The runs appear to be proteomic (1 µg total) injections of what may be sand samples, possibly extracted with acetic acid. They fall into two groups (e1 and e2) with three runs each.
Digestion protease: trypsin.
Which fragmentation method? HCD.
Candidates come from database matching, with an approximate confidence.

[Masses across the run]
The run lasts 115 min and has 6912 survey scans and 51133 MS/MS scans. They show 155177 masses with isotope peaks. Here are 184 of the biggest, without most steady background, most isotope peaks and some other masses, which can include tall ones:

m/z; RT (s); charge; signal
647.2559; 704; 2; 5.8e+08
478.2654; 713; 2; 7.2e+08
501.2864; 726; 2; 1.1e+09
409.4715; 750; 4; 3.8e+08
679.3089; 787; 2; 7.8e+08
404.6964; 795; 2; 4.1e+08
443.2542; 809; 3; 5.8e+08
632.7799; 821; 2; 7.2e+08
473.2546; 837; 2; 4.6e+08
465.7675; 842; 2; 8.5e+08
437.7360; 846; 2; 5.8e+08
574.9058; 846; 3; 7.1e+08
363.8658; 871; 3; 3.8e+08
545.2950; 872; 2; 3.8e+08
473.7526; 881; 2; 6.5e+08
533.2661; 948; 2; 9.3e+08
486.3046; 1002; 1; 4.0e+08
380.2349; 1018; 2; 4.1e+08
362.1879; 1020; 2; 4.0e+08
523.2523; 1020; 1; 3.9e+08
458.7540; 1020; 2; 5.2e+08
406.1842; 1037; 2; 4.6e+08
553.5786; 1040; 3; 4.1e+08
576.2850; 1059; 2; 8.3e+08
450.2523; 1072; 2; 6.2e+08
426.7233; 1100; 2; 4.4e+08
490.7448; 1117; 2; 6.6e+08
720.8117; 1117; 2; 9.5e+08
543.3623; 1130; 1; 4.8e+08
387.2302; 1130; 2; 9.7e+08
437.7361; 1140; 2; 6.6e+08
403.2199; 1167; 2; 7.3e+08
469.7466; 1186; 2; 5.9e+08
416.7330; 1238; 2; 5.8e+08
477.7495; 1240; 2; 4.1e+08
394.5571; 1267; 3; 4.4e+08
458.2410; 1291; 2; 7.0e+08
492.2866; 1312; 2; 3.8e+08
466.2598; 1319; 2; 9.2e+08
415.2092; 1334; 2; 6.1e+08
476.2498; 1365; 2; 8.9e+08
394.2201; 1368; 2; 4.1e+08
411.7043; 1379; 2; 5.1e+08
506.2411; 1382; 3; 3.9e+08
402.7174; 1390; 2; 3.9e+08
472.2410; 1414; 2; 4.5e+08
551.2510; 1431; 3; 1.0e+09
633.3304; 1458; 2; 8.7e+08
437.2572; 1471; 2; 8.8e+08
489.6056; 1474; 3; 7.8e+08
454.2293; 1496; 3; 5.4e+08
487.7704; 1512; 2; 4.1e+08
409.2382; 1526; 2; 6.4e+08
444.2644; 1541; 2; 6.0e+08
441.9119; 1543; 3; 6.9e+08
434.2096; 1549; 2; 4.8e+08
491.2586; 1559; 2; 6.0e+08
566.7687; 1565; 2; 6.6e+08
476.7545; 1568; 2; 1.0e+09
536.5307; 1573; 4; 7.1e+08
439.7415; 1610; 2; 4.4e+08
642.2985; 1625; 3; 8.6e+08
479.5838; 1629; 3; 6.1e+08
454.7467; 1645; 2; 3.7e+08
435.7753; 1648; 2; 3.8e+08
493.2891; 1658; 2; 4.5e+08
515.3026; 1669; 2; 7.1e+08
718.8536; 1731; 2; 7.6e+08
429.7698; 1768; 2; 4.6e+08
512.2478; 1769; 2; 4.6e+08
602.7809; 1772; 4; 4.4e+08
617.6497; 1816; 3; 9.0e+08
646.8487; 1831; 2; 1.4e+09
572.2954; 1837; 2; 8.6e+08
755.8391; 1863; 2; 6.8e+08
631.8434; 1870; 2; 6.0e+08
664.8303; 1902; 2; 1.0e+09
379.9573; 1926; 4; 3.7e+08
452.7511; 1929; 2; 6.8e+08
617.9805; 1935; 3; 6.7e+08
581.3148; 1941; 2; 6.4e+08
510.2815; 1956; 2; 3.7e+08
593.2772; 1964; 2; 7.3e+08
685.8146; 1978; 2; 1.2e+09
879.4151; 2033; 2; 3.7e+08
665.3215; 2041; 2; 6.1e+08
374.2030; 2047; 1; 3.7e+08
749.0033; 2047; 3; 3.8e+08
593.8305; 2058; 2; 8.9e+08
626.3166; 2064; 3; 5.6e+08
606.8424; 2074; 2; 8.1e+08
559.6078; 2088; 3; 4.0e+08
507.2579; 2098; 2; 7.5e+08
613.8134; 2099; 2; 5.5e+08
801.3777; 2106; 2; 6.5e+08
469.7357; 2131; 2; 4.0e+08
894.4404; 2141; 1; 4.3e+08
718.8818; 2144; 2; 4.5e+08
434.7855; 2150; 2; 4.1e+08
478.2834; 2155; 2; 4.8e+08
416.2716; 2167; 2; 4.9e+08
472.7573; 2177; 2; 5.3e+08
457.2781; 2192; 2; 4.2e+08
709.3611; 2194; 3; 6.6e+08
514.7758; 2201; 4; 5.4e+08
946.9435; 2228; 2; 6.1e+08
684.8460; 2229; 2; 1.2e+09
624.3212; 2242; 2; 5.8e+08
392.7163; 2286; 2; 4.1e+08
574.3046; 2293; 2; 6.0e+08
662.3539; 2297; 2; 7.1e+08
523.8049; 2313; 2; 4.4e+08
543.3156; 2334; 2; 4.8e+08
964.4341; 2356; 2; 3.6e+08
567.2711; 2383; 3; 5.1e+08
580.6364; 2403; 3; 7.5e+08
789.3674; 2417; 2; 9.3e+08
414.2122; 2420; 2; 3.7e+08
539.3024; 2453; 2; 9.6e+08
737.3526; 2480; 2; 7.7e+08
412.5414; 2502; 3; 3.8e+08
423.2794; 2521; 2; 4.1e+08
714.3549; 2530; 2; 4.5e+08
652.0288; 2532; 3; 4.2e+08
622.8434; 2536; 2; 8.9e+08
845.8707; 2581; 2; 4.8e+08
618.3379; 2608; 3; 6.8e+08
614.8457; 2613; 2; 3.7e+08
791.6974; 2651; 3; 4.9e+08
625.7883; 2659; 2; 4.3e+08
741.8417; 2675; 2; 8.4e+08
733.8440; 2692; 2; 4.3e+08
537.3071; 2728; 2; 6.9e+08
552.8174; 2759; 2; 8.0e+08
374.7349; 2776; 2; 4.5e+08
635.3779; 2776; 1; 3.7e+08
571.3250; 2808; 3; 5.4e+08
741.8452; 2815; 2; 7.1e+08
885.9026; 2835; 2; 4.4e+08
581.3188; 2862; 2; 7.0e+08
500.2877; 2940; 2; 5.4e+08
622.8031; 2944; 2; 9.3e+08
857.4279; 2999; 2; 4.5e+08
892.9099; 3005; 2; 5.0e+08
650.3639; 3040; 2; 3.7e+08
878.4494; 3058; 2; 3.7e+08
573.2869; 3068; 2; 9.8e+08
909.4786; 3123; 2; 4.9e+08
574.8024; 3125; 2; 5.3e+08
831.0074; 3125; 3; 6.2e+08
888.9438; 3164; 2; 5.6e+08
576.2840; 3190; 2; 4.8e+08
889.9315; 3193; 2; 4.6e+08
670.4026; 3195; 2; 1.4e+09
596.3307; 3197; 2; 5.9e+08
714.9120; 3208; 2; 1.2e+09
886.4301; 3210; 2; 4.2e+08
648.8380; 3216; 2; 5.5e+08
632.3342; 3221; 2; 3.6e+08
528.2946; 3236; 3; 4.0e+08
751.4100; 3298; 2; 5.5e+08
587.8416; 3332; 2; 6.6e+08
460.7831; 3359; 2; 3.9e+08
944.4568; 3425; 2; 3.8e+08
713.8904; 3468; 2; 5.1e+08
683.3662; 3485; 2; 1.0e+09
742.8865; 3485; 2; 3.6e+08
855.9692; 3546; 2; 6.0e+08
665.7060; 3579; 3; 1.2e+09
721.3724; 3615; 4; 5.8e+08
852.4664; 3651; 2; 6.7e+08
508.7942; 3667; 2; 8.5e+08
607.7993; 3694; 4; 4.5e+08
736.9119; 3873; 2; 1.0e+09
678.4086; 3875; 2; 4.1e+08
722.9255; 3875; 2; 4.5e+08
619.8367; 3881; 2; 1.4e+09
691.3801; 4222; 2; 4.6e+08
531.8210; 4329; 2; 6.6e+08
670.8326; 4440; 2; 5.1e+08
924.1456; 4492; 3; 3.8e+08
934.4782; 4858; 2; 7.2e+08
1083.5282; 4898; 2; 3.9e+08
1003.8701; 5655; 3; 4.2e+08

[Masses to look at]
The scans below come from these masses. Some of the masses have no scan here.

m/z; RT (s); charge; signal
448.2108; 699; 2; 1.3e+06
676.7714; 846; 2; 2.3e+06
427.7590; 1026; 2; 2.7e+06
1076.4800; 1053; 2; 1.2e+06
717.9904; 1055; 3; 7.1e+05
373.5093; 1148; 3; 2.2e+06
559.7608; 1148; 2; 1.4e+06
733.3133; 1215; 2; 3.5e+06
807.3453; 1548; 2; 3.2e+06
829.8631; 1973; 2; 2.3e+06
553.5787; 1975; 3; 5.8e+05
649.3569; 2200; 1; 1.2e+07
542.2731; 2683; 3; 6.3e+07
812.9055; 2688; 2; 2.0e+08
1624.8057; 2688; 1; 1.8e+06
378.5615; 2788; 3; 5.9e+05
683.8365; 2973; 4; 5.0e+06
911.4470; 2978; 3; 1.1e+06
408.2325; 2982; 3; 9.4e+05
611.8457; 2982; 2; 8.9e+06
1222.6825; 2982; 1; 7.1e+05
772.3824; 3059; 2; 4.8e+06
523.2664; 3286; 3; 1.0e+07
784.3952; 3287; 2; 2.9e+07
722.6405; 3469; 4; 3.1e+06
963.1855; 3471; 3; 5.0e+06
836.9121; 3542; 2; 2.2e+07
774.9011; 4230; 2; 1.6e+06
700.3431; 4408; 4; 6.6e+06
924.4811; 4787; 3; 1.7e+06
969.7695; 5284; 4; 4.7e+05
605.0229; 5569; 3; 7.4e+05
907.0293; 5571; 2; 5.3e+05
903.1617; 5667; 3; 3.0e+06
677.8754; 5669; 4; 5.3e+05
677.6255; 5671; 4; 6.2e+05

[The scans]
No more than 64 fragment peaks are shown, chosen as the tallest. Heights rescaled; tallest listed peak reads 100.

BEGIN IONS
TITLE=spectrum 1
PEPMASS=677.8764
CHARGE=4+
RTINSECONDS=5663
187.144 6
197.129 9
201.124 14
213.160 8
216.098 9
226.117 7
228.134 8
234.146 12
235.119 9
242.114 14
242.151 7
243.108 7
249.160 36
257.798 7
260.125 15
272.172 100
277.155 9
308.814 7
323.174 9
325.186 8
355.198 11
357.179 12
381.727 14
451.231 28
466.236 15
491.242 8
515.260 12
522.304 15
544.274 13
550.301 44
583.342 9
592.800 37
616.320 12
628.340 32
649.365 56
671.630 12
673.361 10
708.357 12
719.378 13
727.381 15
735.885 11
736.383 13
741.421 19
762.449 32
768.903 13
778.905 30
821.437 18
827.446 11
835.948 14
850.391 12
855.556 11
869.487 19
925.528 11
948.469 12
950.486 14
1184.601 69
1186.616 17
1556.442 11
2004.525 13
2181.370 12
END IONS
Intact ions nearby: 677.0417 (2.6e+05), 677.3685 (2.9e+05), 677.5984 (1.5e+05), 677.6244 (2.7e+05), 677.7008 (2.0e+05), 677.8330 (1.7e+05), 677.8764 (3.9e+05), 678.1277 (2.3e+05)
Explained peaks: 234.146 [y2 +SK], 466.236 [y4 +MT], 708.357 [y6 +LE], 821.437 [y7 +I], 950.486 [y8 +E], 544.274 [y9^2 +H], 1184.601 [y10 +P], 592.800 [y10^2], 778.905 [y14^2], 277.155 [b2 +YL], 727.381 [b7], 925.528 [b9 +VV], 249.160 [a2], 673.361 [precursor-NH3^4], 226.117 [int PGA], 242.114 [int SAT-H2O], 260.125 [int SAT], 323.174 [int PPGA], 451.231 [int PPGAQ], 550.301 [int PPGAQV], 719.378 [int PHEILE]
Call: YLPPGAQVVLLSATLPHEILEMTSK selected as M+1 (0.90)

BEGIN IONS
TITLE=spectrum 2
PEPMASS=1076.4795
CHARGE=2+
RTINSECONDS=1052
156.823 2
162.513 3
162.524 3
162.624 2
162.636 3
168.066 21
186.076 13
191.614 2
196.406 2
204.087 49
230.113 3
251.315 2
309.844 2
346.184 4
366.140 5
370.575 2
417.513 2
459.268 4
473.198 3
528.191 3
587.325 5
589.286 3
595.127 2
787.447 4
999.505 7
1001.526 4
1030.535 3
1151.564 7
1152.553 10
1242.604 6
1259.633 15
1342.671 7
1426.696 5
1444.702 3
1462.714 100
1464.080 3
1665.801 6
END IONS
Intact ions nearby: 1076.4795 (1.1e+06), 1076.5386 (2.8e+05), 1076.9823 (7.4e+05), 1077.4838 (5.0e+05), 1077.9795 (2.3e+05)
Explained peaks: 346.184 [y3 +GNR], 459.268 [y4 +L], 587.325 [y5 +Q], 787.447 [y7 +SI], 1030.535 [y9 +NE], 230.113 [b2 +TQ], 473.198 [b4 +NE], 168.066 [HexNAc-2H2O], 186.076 [HexNAc-H2O], 204.087 [HexNAc], 366.140 [HexHexNAc], 528.191 [Hex2HexNAc], 1259.633 [Y0], 1462.714 [Y1], 1665.801 [Y2]
Call: TQN[Glycan:HexNAc2Hex3]ESIQLGNR (0.90)

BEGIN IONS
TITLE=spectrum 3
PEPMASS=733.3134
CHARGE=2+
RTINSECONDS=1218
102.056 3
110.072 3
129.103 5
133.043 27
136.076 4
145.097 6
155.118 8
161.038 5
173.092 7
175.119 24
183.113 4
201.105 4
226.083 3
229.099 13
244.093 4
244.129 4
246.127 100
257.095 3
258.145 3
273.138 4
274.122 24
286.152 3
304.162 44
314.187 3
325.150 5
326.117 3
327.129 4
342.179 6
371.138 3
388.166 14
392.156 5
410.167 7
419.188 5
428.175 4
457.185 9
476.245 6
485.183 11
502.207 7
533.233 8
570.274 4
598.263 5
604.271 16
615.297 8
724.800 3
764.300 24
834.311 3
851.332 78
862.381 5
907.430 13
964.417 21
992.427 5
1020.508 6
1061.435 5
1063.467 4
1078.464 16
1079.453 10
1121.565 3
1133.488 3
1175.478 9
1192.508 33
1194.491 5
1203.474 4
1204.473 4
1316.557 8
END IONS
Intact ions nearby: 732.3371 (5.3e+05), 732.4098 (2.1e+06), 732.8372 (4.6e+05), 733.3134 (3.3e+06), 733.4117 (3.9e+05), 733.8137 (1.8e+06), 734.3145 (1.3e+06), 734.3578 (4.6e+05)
Explained peaks: 175.119 [y1 +R], 304.162 [y2 +E], 419.188 [y3 +D], 533.233 [y4 +N], 604.271 [y5 +A], 764.300 [y6 +C[Carbamidomethyl]], 851.332 [y7 +S], 964.417 [y8 +L], 1078.464 [y9 +N], 1192.508 [y10 +N], 274.122 [b2 +C[Carbamidomethyl]L], 388.166 [b3 +N], 502.207 [b4 +N], 615.297 [b5 +L], 286.152 [y2-H2O], 834.311 [y7-NH3], 1061.435 [y9-NH3], 1175.478 [y10-NH3], 371.138 [b3-NH3], 485.183 [b4-NH3], 598.263 [b5-NH3], 133.043 [a1], 246.127 [a2], 724.800 [precursor-NH3^2], 342.179 [int LNN], 102.056 [imm E]
Call: C[Carbamidomethyl]LNNLSC[Carbamidomethyl]ANDER (0.99)

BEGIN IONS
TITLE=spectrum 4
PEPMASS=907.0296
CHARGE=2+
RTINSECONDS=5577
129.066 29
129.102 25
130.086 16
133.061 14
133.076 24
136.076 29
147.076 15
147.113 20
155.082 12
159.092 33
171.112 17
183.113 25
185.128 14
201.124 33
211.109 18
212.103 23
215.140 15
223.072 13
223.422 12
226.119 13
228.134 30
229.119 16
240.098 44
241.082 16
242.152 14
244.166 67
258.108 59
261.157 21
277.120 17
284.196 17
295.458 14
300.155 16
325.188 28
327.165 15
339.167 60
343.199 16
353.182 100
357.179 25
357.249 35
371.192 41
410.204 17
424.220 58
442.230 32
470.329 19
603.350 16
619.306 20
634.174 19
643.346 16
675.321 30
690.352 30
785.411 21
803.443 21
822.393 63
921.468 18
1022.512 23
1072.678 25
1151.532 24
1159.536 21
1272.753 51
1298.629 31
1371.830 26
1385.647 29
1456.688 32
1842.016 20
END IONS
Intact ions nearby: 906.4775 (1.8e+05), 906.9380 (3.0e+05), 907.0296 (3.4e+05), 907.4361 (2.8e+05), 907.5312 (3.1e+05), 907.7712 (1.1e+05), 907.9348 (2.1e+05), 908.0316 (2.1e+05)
Explained peaks: 147.113 [y1 +K], 244.166 [y2 +P], 357.249 [y3 +I], 470.329 [y4 +I], 1072.678 [y10], 1272.753 [y12 +AE], 1371.830 [y13 +V], 258.108 [b2 +EQ], 371.192 [b3 +L], 442.230 [b4 +A], 129.102 [y1-H2O], 130.086 [y1-NH3], 240.098 [b2-H2O], 241.082 [b2-NH3], 353.182 [b3-H2O], 424.220 [b4-H2O], 343.199 [a3], 242.152 [int AVA], 284.196 [int LAV], 300.155 [int VAE]
Call: EQLAVAEFASALLIIPK (0.99)

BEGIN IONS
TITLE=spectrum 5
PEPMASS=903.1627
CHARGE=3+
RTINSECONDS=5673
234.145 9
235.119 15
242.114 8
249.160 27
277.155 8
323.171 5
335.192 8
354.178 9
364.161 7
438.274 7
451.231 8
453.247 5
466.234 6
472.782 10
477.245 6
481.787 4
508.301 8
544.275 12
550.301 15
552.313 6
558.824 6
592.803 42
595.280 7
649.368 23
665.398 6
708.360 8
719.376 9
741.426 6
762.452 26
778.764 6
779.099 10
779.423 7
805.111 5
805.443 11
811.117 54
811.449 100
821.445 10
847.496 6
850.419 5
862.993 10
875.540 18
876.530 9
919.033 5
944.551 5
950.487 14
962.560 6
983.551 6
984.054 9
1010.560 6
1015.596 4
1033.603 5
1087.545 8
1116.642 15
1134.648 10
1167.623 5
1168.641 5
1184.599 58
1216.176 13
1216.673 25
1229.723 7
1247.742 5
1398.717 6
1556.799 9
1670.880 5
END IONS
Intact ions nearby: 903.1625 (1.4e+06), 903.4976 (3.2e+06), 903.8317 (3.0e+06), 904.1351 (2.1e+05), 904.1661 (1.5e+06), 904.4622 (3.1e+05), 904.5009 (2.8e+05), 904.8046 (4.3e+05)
Explained peaks: 234.145 [y2 +SK], 335.192 [y3 +T], 466.234 [y4 +M], 595.280 [y5 +E], 708.360 [y6 +L], 821.445 [y7 +I], 950.487 [y8 +E], 1087.545 [y9 +H], 544.275 [y9^2], 1184.599 [y10 +P], 592.803 [y10^2], 1556.799 [y14], 778.764 [y22^3], 1216.176 [y23^2 +P], 811.117 [y23^3], 277.155 [b2 +YL], 453.247 [b4-H2O], 1134.648 [b11-NH3], 249.160 [a2], 323.171 [int PPGA], 354.178 [int PGAQ], 364.161 [int PHE], 451.231 [int PPGAQ], 477.245 [int LPHE], 550.301 [int PPGAQV], 552.313 [int PGAQVV], 719.376 [int PHEILE], 779.099 [y22^3+i], 811.449 [y23^3+i], 1216.673 [y23^2+i]
Call: YLPPGAQVVLLSATLPHEILEMTSK (0.99)

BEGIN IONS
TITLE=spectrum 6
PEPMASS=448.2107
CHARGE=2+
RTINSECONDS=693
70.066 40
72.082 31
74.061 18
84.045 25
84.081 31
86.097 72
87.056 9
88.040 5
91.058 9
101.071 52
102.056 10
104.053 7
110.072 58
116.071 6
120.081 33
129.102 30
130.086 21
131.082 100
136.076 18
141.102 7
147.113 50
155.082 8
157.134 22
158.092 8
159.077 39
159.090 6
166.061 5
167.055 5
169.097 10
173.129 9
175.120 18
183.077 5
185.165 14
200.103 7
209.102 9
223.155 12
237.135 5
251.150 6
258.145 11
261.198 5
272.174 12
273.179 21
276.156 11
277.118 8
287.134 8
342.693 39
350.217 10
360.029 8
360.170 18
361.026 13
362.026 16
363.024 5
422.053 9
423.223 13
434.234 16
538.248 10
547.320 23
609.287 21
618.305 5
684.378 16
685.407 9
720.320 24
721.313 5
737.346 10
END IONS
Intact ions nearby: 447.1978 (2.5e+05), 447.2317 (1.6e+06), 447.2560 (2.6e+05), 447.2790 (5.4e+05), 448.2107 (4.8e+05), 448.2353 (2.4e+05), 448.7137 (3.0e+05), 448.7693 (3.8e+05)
Explained peaks: 147.113 [y1 +K], 276.156 [y2 +E], 423.223 [y3 +F], 538.248 [y4 +D], 609.287 [y5 +A], 737.346 [y6 +Q], 159.077 [b2 +SA], 287.134 [b3 +Q], 129.102 [y1-H2O], 130.086 [y1-NH3], 258.145 [y2-H2O], 720.320 [y6-NH3], 360.170 [y6-H2O^2], 131.082 [a2], 84.045 [imm E-H2O], 84.081 [imm K-NH3], 88.040 [imm D], 101.071 [imm Q], 102.056 [imm E], 120.081 [imm F]
Call: SAQADFEK (0.99)

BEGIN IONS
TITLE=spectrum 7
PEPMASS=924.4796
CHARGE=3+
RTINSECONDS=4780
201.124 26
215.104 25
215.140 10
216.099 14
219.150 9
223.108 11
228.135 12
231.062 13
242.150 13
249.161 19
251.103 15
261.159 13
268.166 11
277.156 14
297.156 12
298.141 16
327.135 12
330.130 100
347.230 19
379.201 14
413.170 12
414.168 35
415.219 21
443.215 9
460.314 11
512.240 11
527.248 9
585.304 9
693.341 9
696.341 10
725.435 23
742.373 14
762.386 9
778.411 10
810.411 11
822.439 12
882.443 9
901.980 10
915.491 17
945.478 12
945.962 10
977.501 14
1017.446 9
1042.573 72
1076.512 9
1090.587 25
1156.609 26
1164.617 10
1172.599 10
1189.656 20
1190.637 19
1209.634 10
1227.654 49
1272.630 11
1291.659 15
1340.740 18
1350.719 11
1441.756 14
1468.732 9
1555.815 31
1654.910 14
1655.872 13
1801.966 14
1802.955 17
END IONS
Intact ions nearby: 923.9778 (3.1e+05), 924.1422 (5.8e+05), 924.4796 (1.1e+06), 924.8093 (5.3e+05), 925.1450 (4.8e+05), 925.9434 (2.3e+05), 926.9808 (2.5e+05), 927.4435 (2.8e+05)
Explained peaks: 347.230 [y3 +SLK], 460.314 [y4 +I], 725.435 [y6 +HQ], 1042.573 [y9 +PGY], 1156.609 [y10 +N], 1227.654 [y11 +A], 1340.740 [y12 +I], 1555.815 [y14 +NT], 778.411 [y14^2], 1654.910 [y15 +V], 1801.966 [y16 +F], 1164.617 [y20^2], 215.104 [b2 +VD], 330.130 [b3 +D], 443.215 [b4 +I], 1209.634 [y11-H2O], 512.240 [b5-H2O], 415.219 [a4], 201.124 [int IS], 215.140 [int TI], 216.099 [int NT], 223.108 [int SY-CO], 231.062 [int DD], 242.150 [int QI], 249.161 [int YI-CO], 251.103 [int SY], 261.159 [int IF], 277.156 [int YI], 327.135 [int YY], 414.168 [int SYY], 527.248 [int ISYY], 1802.955 [y16+i]
Call: VDDISYYIFVNTIANPGYHQISLK selected as M+1 (0.99)

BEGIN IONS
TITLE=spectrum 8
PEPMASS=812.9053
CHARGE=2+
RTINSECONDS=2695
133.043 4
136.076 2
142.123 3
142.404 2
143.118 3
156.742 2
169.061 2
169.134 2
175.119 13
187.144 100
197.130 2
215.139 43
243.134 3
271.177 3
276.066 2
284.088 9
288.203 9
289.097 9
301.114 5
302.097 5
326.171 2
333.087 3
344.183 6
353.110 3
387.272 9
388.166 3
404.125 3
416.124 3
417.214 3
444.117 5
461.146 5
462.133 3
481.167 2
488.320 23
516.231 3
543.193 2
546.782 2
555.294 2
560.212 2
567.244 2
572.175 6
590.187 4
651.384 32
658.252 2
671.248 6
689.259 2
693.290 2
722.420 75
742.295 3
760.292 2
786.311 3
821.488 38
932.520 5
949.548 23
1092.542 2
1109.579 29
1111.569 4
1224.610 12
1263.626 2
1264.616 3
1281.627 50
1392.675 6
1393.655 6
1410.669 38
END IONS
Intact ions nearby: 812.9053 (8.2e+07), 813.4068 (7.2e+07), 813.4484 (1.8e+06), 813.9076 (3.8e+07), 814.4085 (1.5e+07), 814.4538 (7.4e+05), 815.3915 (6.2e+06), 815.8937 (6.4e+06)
Explained peaks: 175.119 [y1 +R], 288.203 [y2 +I], 387.272 [y3 +V], 488.320 [y4 +T], 651.384 [y5 +Y], 722.420 [y6 +A], 821.488 [y7 +V], 949.548 [y8 +Q], 1109.579 [y9 +C[Carbamidomethyl]], 555.294 [y9^2], 1224.610 [y10 +D], 1281.627 [y11 +G], 1410.669 [y12 +E], 215.139 [b2 +TL], 344.183 [b3 +E], 516.231 [b5 +GD], 271.177 [y2-NH3], 932.520 [y8-NH3], 546.782 [y9-NH3^2], 1263.626 [y11-H2O], 1393.655 [y12-NH3], 197.130 [b2-H2O], 326.171 [b3-H2O], 658.252 [b6-H2O], 786.311 [b7-H2O], 187.144 [a2], 243.134 [int LE], 276.066 [int DC[Carbamidomethyl]], 284.088 [int EGD-H2O], 289.097 [int C[Carbamidomethyl]Q], 302.097 [int EGD], 333.087 [int GDC[Carbamidomethyl]], 388.166 [int C[Carbamidomethyl]QV], 404.125 [int DC[Carbamidomethyl]Q], 461.146 [int GDC[Carbamidomethyl]Q], 462.133 [int EGDC[Carbamidomethyl]], 133.043 [imm C(cam)], 136.076 [imm Y]
Call: TLEGDC[Carbamidomethyl]QVAYTVIR (0.99)

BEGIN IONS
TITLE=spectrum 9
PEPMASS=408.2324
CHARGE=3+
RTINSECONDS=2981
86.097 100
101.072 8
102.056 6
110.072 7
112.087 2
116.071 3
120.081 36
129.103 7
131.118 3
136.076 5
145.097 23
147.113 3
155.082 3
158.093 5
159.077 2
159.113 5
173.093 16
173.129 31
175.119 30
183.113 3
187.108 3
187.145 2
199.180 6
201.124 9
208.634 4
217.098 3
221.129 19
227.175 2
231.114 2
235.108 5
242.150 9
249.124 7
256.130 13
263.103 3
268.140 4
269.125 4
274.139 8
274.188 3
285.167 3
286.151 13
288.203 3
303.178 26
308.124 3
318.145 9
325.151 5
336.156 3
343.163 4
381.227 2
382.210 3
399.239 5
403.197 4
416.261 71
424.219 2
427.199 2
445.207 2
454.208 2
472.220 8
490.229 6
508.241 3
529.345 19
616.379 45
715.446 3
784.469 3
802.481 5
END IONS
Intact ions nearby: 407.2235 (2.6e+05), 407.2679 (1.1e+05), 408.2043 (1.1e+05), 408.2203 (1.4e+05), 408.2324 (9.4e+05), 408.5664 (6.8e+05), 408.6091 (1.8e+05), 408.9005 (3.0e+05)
Explained peaks: 175.119 [y1 +R], 303.178 [y2 +Q], 416.261 [y3 +L], 208.634 [y3^2], 529.345 [y4 +I], 616.379 [y5 +S], 715.446 [y6 +V], 802.481 [y7 +S], 173.093 [b2 +TA], 274.139 [b3 +T], 508.241 [b5 +FS], 158.093 [y1-NH3], 285.167 [y2-H2O], 286.151 [y2-NH3], 399.239 [y3-NH3], 784.469 [y7-H2O], 155.082 [b2-H2O], 256.130 [b3-H2O], 403.197 [b4-H2O], 490.229 [b5-H2O], 145.097 [a2], 159.113 [int SV-CO], 173.129 [int SI-CO], 183.113 [int SI-H2O], 187.108 [int SV], 199.180 [int IL-CO], 201.124 [int SI], 217.098 [int FS-H2O], 221.129 [int TF-CO], 227.175 [int IL], 231.114 [int TF-H2O], 235.108 [int FS], 242.150 [int LQ], 249.124 [int TF], 318.145 [int TFS-H2O], 336.156 [int TFS], 86.097 [imm L/I], 101.072 [imm Q], 112.087 [imm R-NH3], 120.081 [imm F]
Call: TATFSVSILQR (0.99)

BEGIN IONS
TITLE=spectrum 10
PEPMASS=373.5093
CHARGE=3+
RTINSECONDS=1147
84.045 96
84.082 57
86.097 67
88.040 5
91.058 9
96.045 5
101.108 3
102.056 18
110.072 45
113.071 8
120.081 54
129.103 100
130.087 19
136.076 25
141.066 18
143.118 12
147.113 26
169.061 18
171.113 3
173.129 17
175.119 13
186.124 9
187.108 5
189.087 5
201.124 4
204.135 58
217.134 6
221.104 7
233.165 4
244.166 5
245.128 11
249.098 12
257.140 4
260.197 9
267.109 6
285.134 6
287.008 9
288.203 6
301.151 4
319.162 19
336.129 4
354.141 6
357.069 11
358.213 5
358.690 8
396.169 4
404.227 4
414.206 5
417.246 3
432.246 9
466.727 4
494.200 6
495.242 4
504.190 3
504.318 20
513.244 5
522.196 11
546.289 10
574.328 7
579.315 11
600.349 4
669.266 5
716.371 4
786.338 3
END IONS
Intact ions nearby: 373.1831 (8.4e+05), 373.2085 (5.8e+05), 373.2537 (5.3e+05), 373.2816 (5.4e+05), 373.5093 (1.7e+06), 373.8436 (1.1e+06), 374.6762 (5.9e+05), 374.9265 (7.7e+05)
Explained peaks: 147.113 [y1 +K], 204.135 [y2 +G], 319.162 [y3 +D], 432.246 [y4 +L], 579.315 [y5 +F], 716.371 [y6 +H], 358.690 [y6^2], 466.727 [y8^2 +SE], 495.242 [y9^2 +G], 129.103 [y1-H2O], 130.087 [y1-NH3], 186.124 [y2-H2O], 187.108 [y2-NH3], 301.151 [y3-H2O], 414.206 [y7-H2O^2], 169.061 [b2-H2O], 522.196 [b5-H2O], 669.266 [b6-H2O], 102.056 [a1], 249.098 [int EH-H2O], 257.140 [int HF-CO], 267.109 [int EH], 285.134 [int HF], 336.129 [int SEH-H2O], 354.141 [int SEH], 513.244 [int HFLD], 84.045 [imm E-H2O], 84.082 [imm K-NH3], 86.097 [imm L/I], 88.040 [imm D], 101.108 [imm K], 110.072 [imm H], 120.081 [imm F]
Call: EGSEHFLDGK (0.99)

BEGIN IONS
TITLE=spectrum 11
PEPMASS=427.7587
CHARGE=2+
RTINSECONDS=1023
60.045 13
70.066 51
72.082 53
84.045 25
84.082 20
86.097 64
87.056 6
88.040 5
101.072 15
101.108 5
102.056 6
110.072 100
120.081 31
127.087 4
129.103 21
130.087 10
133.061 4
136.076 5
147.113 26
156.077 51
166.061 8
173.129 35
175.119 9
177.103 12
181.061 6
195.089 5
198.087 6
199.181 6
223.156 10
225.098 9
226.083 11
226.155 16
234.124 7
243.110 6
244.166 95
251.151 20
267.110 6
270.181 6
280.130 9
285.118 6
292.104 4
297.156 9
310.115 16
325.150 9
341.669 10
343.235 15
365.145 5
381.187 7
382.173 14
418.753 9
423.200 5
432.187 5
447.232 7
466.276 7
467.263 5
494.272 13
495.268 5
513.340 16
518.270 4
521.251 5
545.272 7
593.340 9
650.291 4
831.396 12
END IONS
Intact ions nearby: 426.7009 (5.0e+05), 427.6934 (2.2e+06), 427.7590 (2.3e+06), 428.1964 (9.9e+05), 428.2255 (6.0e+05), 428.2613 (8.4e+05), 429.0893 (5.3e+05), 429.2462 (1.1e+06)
Explained peaks: 147.113 [y1 +K], 244.166 [y2 +P], 343.235 [y3 +V], 513.340 [y5 +GI], 243.110 [b2 +QN], 129.103 [y1-H2O], 130.087 [y1-NH3], 226.155 [y2-H2O], 225.098 [b2-H2O], 226.083 [b2-NH3], 325.150 [b3-NH3], 381.187 [b4-H2O], 382.173 [b4-NH3], 494.272 [b5-H2O], 593.340 [b6-H2O], 101.072 [a1], 418.753 [precursor-H2O^2], 270.181 [int VGI], 70.066 [imm P], 72.082 [imm V], 84.045 [imm Q-NH3], 84.082 [imm K-NH3], 86.097 [imm L/I], 87.056 [imm N], 101.108 [imm K]
Call: QNVGIVPK (0.99)

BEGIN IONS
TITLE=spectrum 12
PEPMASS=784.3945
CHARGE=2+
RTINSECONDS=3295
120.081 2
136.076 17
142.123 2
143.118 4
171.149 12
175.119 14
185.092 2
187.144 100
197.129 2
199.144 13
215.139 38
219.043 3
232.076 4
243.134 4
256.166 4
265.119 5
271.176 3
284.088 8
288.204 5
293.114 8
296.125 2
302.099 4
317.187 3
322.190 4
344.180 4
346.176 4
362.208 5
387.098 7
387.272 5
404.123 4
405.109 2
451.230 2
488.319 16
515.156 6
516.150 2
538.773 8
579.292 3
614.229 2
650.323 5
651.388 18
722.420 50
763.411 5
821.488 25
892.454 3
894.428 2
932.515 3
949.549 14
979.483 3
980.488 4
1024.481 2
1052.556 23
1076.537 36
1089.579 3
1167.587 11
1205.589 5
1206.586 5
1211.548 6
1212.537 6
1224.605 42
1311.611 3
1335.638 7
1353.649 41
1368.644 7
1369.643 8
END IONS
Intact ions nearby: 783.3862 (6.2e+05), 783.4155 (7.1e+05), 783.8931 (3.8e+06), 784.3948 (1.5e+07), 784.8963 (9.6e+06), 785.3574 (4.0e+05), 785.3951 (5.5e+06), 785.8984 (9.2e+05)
Relative to scan 8, the neutral mass is about 57.02 Da lighter. Shared peaks include that scan's y1, y2, y3, y4, y5, y6, y7 and y8. Shifted by that mass: scan 8's y9 to 1052.556, y10 to 1167.587, y11 to 1224.605, y12 to 1353.649.
Explained peaks: 175.119 [y1 +R], 288.204 [y2 +I], 387.272 [y3 +V], 488.319 [y4 +T], 651.388 [y5 +Y], 722.420 [y6 +A], 821.488 [y7 +V], 949.549 [y8 +Q], 1052.556 [y9 +C], 1167.587 [y10 +D], 1224.605 [y11 +G], 1353.649 [y12 +E], 215.139 [b2 +TL], 344.180 [b3 +E], 271.176 [y2-NH3], 932.515 [y8-NH3], 1206.586 [y11-H2O], 1335.638 [y12-H2O], 197.129 [b2-H2O], 187.144 [a2], 219.043 [int DC], 232.076 [int CQ], 243.134 [int LE], 265.119 [int YT], 284.088 [int EGD-H2O], 302.099 [int EGD], 404.123 [int GDCQ], 405.109 [int EGDC], 136.076 [imm Y]
Call: TLEGDCQVAYTVIR (0.99)

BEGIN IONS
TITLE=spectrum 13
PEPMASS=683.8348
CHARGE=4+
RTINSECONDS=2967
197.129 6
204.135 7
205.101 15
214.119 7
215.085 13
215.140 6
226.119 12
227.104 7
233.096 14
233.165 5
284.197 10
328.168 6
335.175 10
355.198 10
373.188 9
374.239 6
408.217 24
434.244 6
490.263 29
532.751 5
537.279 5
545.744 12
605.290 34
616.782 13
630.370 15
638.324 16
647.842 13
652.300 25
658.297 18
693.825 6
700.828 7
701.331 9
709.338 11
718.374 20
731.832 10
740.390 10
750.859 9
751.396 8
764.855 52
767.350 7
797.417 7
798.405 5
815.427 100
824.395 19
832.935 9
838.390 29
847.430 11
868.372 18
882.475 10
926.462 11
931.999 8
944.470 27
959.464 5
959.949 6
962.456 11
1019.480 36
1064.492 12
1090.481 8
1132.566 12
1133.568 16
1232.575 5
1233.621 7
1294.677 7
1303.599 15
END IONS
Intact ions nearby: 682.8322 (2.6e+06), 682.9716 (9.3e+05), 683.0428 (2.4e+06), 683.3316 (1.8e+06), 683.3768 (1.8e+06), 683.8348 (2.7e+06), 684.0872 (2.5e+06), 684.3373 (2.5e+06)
Explained peaks: 490.263 [y4], 605.290 [y5 +D], 718.374 [y6 +L], 815.427 [y7 +P], 408.217 [y7^2], 944.470 [y8 +E], 214.119 [b3 +AAA], 616.782 [b12^2], 1303.599 [b13 +A], 652.300 [b13^2], 700.828 [b14^2 +P], 764.855 [b15^2 +Q], 838.390 [b16^2 +F], 797.417 [y7-H2O], 798.405 [y7-NH3], 926.462 [y8-H2O], 962.456 [b10-H2O], 226.119 [int PQ], 227.104 [int PE], 355.198 [int PEK], 373.188 [int PQF], 701.331 [b14^2+i]
Call: AAAPEKPDAEHDAPQFIEPLDSIDR (0.99)
Looks chimeric with: IAVVANPSHLEAVDPVVMGK (3+, m/z 682.71): 204.135 [y2], 284.197 [b3], 335.175 [y3], 434.244 [y4], 630.370 [y6], 1294.677 [y12]

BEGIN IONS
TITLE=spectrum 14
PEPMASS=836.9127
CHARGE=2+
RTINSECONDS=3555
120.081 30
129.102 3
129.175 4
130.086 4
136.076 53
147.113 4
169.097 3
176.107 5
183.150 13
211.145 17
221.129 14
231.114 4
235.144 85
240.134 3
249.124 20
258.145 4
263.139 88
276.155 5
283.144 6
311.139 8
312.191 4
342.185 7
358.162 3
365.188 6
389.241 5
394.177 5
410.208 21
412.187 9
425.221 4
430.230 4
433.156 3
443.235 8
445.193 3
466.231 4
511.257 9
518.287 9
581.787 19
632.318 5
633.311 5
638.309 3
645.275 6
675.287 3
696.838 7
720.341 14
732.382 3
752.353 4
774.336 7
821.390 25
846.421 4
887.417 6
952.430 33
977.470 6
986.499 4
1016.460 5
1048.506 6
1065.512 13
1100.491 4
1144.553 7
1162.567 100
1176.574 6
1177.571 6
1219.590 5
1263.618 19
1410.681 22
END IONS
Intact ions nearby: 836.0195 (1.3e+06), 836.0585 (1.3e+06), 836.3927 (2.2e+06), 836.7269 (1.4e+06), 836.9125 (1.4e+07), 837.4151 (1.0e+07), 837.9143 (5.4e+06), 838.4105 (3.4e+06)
Explained peaks: 147.113 [y1 +K], 276.155 [y2 +E], 389.241 [y3 +L], 518.287 [y4 +E], 633.311 [y5 +D], 720.341 [y6 +S], 821.390 [y7 +T], 952.430 [y8 +M], 1065.512 [y9 +L], 1162.567 [y10 +P], 581.787 [y10^2], 1263.618 [y11 +T], 632.318 [y11^2], 1410.681 [y12 +F], 263.139 [b2 +VY], 410.208 [b3 +F], 511.257 [b4 +T], 129.102 [y1-H2O], 130.086 [y1-NH3], 258.145 [y2-H2O], 1144.553 [y10-H2O], 696.838 [y12-H2O^2], 235.144 [a2], 183.150 [int PL-CO], 211.145 [int PL], 221.129 [int FT-CO], 231.114 [int FT-H2O], 249.124 [int FT], 283.144 [int YF-CO], 311.139 [int YF], 312.191 [int TPL], 342.185 [int PLM], 358.162 [int DEL], 394.177 [int YFT-H2O], 412.187 [int YFT], 433.156 [int TSDE], 443.235 [int TPLM], 445.193 [int SDEL], 120.081 [imm F], 136.076 [imm Y]
Call: VYFTPLMTSDELEK (0.99)

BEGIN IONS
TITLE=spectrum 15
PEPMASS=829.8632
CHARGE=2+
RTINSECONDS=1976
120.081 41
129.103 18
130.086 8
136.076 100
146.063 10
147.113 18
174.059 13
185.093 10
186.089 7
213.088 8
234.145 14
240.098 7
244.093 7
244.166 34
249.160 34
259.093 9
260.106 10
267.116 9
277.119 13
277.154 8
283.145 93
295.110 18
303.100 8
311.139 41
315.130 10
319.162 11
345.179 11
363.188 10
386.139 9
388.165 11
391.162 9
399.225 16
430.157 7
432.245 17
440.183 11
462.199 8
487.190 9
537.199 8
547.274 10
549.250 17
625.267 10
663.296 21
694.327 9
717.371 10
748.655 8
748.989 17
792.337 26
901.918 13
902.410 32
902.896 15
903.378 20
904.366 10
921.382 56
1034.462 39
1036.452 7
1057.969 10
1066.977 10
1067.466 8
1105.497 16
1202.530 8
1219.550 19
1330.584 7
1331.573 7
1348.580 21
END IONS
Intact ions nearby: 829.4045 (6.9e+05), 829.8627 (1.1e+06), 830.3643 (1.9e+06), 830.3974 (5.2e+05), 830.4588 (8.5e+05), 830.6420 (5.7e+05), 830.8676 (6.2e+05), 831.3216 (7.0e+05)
Explained peaks: 147.113 [y1 +K], 234.145 [y2 +S], 363.188 [y3 +E], 549.250 [y5 +GE], 663.296 [y6 +N], 792.337 [y7 +E], 921.382 [y8 +E], 1034.462 [y9 +I], 1105.497 [y10 +A], 1219.550 [y11 +N], 1348.580 [y12 +E], 311.139 [b2 +YF], 440.183 [b3 +E], 625.267 [b5 +NA], 129.103 [y1-H2O], 130.086 [y1-NH3], 345.179 [y3-H2O], 903.378 [y8-H2O], 1202.530 [y11-NH3], 1330.584 [y12-H2O], 1331.573 [y12-NH3], 537.199 [b4-NH3], 283.145 [a2], 186.089 [int NA], 244.093 [int EN], 259.093 [int EE], 277.119 [int FE], 315.130 [int ENA], 391.162 [int FEN], 430.157 [int EENG], 462.199 [int FENA], 120.081 [imm F], 136.076 [imm Y]
Call: YFENAIEENGEESK (0.99)

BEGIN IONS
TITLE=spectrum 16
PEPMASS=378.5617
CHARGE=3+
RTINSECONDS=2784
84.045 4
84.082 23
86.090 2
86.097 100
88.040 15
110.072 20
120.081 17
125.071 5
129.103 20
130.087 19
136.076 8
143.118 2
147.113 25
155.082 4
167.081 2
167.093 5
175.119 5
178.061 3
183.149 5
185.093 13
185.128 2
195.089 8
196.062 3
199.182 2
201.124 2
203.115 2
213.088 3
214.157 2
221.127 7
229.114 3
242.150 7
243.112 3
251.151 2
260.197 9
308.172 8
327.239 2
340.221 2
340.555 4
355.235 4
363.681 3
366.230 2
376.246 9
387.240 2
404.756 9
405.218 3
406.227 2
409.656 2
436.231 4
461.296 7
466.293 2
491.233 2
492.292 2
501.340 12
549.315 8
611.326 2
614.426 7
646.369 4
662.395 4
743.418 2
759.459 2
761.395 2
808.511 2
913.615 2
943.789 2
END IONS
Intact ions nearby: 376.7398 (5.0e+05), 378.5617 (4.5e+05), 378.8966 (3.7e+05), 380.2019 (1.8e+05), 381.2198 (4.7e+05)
Explained peaks: 147.113 [y1 +K], 260.197 [y2 +I], 501.340 [y5 +GAI], 614.426 [y6 +L], 376.246 [y7^2 +H], 808.511 [y8 +G], 404.756 [y8^2], 461.296 [y9^2 +L], 340.221 [y10^3 +P], 213.088 [b2 +DP], 761.395 [b8], 129.103 [y1-H2O], 130.087 [y1-NH3], 308.172 [b6-H2O^2], 88.040 [a1], 185.093 [a2], 167.093 [int GH-CO], 185.128 [int AI], 195.089 [int GH], 242.150 [int LGA], 251.151 [int HL], 355.235 [int LGAI], 84.082 [imm K-NH3], 86.097 [imm L/I], 110.072 [imm H]
Call: DPLGHLGAIIK (0.99)

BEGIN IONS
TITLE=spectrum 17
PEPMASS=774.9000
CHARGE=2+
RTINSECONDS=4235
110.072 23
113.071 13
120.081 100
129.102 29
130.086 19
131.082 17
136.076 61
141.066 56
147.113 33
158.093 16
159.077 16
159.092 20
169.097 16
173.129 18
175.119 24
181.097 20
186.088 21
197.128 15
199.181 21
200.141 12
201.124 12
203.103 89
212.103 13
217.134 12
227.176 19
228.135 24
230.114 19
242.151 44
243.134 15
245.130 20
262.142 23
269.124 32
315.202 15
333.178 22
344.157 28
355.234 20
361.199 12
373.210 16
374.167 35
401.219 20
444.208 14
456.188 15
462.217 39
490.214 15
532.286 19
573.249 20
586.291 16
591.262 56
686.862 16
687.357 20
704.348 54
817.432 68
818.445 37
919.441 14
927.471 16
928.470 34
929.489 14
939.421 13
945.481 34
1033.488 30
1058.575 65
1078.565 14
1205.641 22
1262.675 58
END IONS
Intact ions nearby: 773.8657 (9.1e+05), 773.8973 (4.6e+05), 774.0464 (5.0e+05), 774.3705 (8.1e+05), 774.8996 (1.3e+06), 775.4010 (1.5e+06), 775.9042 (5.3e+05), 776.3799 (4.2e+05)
Explained peaks: 147.113 [y1 +K], 262.142 [y2 +D], 333.178 [y3 +A], 462.217 [y4 +E], 591.262 [y5 +E], 704.348 [y6 +I], 817.432 [y7 +L], 945.481 [y8 +Q], 1058.575 [y9 +L], 1205.641 [y10 +F], 1262.675 [y11 +G], 159.077 [b2 +GT], 344.157 [b4 +QG], 129.102 [y1-H2O], 130.086 [y1-NH3], 444.208 [y4-H2O], 573.249 [y5-H2O], 927.471 [y8-H2O], 928.470 [y8-NH3], 686.862 [y12-H2O^2], 687.357 [y12-NH3^2], 141.066 [b2-H2O], 269.124 [b3-H2O], 586.291 [b6-H2O], 131.082 [a2], 158.093 [int QG-CO], 186.088 [int QG], 199.181 [int LI-CO], 212.103 [int TQ-H2O], 227.176 [int LI], 230.114 [int TQ], 242.151 [int LQ], 243.134 [int IE], 355.234 [int LQL], 120.081 [imm F]
Call: GTQGFLQLIEEADK (0.99)

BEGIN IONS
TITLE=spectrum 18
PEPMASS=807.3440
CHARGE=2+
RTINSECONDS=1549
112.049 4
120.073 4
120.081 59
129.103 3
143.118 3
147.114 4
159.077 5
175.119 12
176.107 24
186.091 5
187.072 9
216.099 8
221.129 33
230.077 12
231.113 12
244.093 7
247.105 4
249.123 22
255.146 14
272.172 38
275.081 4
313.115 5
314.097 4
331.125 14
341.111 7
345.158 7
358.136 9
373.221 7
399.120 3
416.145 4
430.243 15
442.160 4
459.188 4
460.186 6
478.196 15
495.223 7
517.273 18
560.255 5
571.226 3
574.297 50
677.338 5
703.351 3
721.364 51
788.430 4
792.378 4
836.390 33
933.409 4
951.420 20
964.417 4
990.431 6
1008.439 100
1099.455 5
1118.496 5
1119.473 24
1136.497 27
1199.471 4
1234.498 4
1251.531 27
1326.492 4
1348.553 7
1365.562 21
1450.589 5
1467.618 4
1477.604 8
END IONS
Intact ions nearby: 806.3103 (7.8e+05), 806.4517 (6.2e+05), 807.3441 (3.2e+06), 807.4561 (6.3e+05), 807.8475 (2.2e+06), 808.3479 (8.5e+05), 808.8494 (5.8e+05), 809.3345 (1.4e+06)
Explained peaks: 175.119 [y1 +R], 272.172 [y2 +P], 373.221 [y3 +T], 430.243 [y4 +G], 517.273 [y5 +S], 574.297 [y6 +G], 721.364 [y7 +F], 836.390 [y8 +D], 951.420 [y9 +D], 1008.439 [y10 +G], 1136.497 [y11 +Q], 1251.531 [y12 +D], 1365.562 [y13 +N], 249.123 [b2 +FT], 478.196 [b4 +ND], 255.146 [y2-NH3], 703.351 [y7-H2O], 933.409 [y9-H2O], 990.431 [y10-H2O], 1118.496 [y11-H2O], 1119.473 [y11-NH3], 1234.498 [y12-NH3], 1348.553 [y13-NH3], 231.113 [b2-H2O], 345.158 [b3-H2O], 460.186 [b4-H2O], 221.129 [a2], 159.077 [int GT], 216.099 [int TN], 230.077 [int ND], 244.093 [int DQ], 313.115 [int TND-H2O], 331.125 [int TND], 358.136 [int NDQ], 416.145 [int DQGD], 120.081 [imm F]
Call: FTNDQGDDFGSGTPR (0.99)

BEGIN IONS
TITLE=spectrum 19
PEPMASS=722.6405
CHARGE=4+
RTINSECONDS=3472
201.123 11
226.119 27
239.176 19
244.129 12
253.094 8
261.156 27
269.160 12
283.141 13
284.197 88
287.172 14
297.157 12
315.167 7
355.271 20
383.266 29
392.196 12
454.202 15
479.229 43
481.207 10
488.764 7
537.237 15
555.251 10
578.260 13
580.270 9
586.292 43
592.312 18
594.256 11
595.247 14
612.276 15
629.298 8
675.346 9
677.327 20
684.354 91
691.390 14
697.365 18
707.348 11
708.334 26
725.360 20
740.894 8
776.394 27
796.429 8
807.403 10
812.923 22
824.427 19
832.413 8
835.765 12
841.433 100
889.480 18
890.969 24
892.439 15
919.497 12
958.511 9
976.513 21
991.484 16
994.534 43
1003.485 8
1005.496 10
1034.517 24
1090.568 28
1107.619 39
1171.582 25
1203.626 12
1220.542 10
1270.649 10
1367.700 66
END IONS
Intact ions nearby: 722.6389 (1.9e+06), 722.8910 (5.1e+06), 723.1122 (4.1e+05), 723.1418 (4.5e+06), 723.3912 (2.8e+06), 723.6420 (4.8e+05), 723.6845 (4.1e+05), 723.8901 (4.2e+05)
Explained peaks: 261.156 [y2 +NK], 392.196 [y3 +M], 479.229 [y4 +S], 592.312 [y5 +I], 919.497 [y8 +EVV], 1034.517 [y9 +D], 1171.582 [y10 +H], 586.292 [y10^2], 1270.649 [y11 +V], 1367.700 [y12 +P], 684.354 [y12^2], 740.894 [y13^2 +I], 812.923 [y15^2 +GS], 841.433 [y16^2 +G], 890.969 [y17^2 +V], 835.765 [y25^3], 284.197 [b3 +LAV], 383.266 [b4 +V], 994.534 [b11], 1107.619 [b12 +L], 244.129 [y2-NH3], 675.346 [y12-H2O^2], 976.513 [b11-H2O], 355.271 [a4], 201.123 [int SI], 226.119 [int PQ], 253.094 [int HD], 283.141 [int PQG], 315.167 [int GGSI], 454.202 [int PQGGN], 481.207 [int VHDE], 555.251 [int PQGGNT], 578.260 [int PVHDE], 677.327 [int PVHDEV]
Call: LAVVPQGGNTGLVGGSIPVHDEVVISMNK (0.99)

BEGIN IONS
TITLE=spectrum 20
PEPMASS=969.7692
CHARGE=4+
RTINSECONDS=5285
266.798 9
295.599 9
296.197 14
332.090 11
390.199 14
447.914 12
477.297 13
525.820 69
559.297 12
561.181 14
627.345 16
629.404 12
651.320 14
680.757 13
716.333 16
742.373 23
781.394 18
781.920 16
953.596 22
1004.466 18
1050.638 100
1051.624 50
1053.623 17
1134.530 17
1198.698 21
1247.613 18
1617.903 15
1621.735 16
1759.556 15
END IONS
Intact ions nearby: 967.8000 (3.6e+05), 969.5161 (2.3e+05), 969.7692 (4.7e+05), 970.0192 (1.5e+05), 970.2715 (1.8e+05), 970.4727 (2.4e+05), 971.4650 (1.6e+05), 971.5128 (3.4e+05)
Explained peaks: 629.404 [y7], 953.596 [y10 +PQV], 477.297 [y10^2], 1050.638 [y11 +P], 525.820 [y11^2], 627.345 [b5], 742.373 [b6 +D], 1134.530 [b10], 1247.613 [b11 +L], 781.394 [b14^2 +SNI], 716.333 [b13-NH3^2], 296.197 [int PVV]
Call: REDLIDGTFSLSNIGNIGGTYASPVVFPPQVAIGAIGK selected as M+2 (0.55)

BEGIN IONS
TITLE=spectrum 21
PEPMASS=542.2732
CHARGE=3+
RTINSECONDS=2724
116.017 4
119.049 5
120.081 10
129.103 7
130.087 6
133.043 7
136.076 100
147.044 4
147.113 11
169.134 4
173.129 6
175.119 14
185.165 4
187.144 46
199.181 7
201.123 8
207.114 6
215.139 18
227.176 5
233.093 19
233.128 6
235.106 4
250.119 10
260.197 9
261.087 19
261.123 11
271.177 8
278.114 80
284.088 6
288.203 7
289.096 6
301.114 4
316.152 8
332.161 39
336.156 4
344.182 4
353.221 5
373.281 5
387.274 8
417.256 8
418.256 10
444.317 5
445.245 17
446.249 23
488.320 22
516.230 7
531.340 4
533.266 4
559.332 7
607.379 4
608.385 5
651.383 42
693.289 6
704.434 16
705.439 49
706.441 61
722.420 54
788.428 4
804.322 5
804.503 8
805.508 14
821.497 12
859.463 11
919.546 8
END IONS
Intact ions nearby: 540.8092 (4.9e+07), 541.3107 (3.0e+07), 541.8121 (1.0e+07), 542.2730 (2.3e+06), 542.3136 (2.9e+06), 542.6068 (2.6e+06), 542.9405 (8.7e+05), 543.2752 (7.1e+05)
Same neutral mass as scan 8, in a different charge state and at about the same time. Shared peaks include that scan's b5, y1, y2, y3, y4, y5, y6 and y7.
Explained peaks: 175.119 [y1 +R], 288.203 [y2 +I], 387.274 [y3 +V], 488.320 [y4 +T], 651.383 [y5 +Y], 722.420 [y6 +A], 821.497 [y7 +V], 215.139 [b2 +TL], 344.182 [b3 +E], 516.230 [b5 +GD], 804.322 [b7 +C[Carbamidomethyl]Q], 271.177 [y2-NH3], 187.144 [a2], 336.156 [int AYT], 133.043 [imm C(cam)], 136.076 [imm Y]
Call: TLEGDC[Carbamidomethyl]QVAYTVIR (0.99)
Looks chimeric with: YNVPYAIIK (2+, m/z 540.81): 147.113 [y1], 260.197 [y2], 278.114 [b2], 373.281 [y3], 444.317 [y4], 607.379 [y5], 704.434 [y6]

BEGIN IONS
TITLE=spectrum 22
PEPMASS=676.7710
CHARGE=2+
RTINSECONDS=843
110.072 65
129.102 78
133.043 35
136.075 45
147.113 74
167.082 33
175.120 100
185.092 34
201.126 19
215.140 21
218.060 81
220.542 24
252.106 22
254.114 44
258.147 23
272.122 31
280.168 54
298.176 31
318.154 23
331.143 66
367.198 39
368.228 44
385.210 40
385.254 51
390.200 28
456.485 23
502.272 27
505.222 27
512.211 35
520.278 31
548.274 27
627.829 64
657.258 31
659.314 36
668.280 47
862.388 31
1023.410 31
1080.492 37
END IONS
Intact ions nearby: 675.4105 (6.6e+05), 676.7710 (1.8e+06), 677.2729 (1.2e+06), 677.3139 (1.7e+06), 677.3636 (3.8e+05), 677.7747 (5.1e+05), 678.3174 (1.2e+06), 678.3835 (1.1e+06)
Explained peaks: 147.113 [y1 +K], 390.200 [y3 +NE], 505.222 [y4 +D], 668.280 [y5 +Y], 218.060 [b2 +C[Carbamidomethyl]G], 331.143 [b3 +L], 129.102 [y1-H2O], 258.147 [y2-H2O], 133.043 [a1], 110.072 [imm H], 136.075 [imm Y]
Call: C[Carbamidomethyl]GLC[Carbamidomethyl]GHYDNEK (0.99)

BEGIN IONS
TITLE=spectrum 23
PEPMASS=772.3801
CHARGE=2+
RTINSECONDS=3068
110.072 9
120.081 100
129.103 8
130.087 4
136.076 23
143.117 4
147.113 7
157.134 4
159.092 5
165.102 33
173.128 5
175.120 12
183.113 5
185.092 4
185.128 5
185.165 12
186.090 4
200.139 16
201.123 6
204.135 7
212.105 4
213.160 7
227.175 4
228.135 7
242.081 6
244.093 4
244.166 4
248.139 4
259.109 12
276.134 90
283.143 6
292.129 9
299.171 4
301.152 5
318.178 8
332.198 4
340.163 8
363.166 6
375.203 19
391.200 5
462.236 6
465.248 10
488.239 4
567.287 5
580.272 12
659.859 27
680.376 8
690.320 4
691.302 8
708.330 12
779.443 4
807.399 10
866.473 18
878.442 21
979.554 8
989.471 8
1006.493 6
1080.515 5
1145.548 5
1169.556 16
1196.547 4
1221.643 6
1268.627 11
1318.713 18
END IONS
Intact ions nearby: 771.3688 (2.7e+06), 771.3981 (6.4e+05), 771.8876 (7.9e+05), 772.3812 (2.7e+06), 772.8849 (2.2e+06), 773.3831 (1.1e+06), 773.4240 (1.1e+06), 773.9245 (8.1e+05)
Explained peaks: 147.113 [y1 +K], 204.135 [y2 +G], 318.178 [y3 +N], 465.248 [y4 +F], 580.272 [y5 +D], 708.330 [y6 +Q], 807.399 [y7 +V], 878.442 [y8 +A], 1006.493 [y9 +Q], 1169.556 [y10 +Y], 1268.627 [y11 +V], 276.134 [b2 +FQ], 375.203 [b3 +V], 129.103 [y1-H2O], 130.087 [y1-NH3], 301.152 [y3-NH3], 690.320 [y6-H2O], 691.302 [y6-NH3], 989.471 [y9-NH3], 259.109 [b2-NH3], 248.139 [a2], 200.139 [int QV-CO], 228.135 [int QV], 244.093 [int QD], 292.129 [int YQ], 299.171 [int QAV], 363.166 [int YQA], 391.200 [int QVY], 462.236 [int VYQA], 120.081 [imm F], 136.076 [imm Y]
Call: FQVYQAVQDFNGK (0.99)

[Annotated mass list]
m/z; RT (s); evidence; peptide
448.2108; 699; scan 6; SAQADFEK
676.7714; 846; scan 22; C[Carbamidomethyl]GLC[Carbamidomethyl]GHYDNEK
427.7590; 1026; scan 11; QNVGIVPK
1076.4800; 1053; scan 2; TQN[Glycan:HexNAc2Hex3]ESIQLGNR
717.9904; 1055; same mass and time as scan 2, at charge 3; TQN[Glycan:HexNAc2Hex3]ESIQLGNR
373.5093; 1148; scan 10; EGSEHFLDGK
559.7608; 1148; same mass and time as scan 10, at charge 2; EGSEHFLDGK
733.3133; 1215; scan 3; C[Carbamidomethyl]LNNLSC[Carbamidomethyl]ANDER
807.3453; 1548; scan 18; FTNDQGDDFGSGTPR
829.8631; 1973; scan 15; YFENAIEENGEESK
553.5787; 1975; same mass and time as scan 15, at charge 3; YFENAIEENGEESK
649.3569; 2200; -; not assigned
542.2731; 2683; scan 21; TLEGDC[Carbamidomethyl]QVAYTVIR
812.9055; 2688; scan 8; TLEGDC[Carbamidomethyl]QVAYTVIR
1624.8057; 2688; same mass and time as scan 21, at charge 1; TLEGDC[Carbamidomethyl]QVAYTVIR
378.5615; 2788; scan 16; DPLGHLGAIIK
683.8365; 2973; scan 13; AAAPEKPDAEHDAPQFIEPLDSIDR
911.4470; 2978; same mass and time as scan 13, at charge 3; AAAPEKPDAEHDAPQFIEPLDSIDR
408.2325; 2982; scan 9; TATFSVSILQR
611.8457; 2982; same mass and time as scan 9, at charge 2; TATFSVSILQR
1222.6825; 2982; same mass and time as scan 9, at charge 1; TATFSVSILQR
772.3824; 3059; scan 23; FQVYQAVQDFNGK
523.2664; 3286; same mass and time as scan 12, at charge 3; TLEGDCQVAYTVIR
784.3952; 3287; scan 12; TLEGDCQVAYTVIR
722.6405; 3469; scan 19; LAVVPQGGNTGLVGGSIPVHDEVVISMNK
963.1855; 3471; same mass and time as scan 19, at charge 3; LAVVPQGGNTGLVGGSIPVHDEVVISMNK
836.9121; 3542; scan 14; VYFTPLMTSDELEK
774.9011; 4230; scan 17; GTQGFLQLIEEADK
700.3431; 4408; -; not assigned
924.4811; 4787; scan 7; VDDISYYIFVNTIANPGYHQISLK selected as M+1
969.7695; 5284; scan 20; REDLIDGTFSLSNIGNIGGTYASPVVFPPQVAIGAIGK selected as M+2 (uncertain)
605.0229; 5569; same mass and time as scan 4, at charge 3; EQLAVAEFASALLIIPK
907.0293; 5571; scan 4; EQLAVAEFASALLIIPK
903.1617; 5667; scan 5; YLPPGAQVVLLSATLPHEILEMTSK
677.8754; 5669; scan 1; YLPPGAQVVLLSATLPHEILEMTSK selected as M+1
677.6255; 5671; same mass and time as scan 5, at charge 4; YLPPGAQVVLLSATLPHEILEMTSK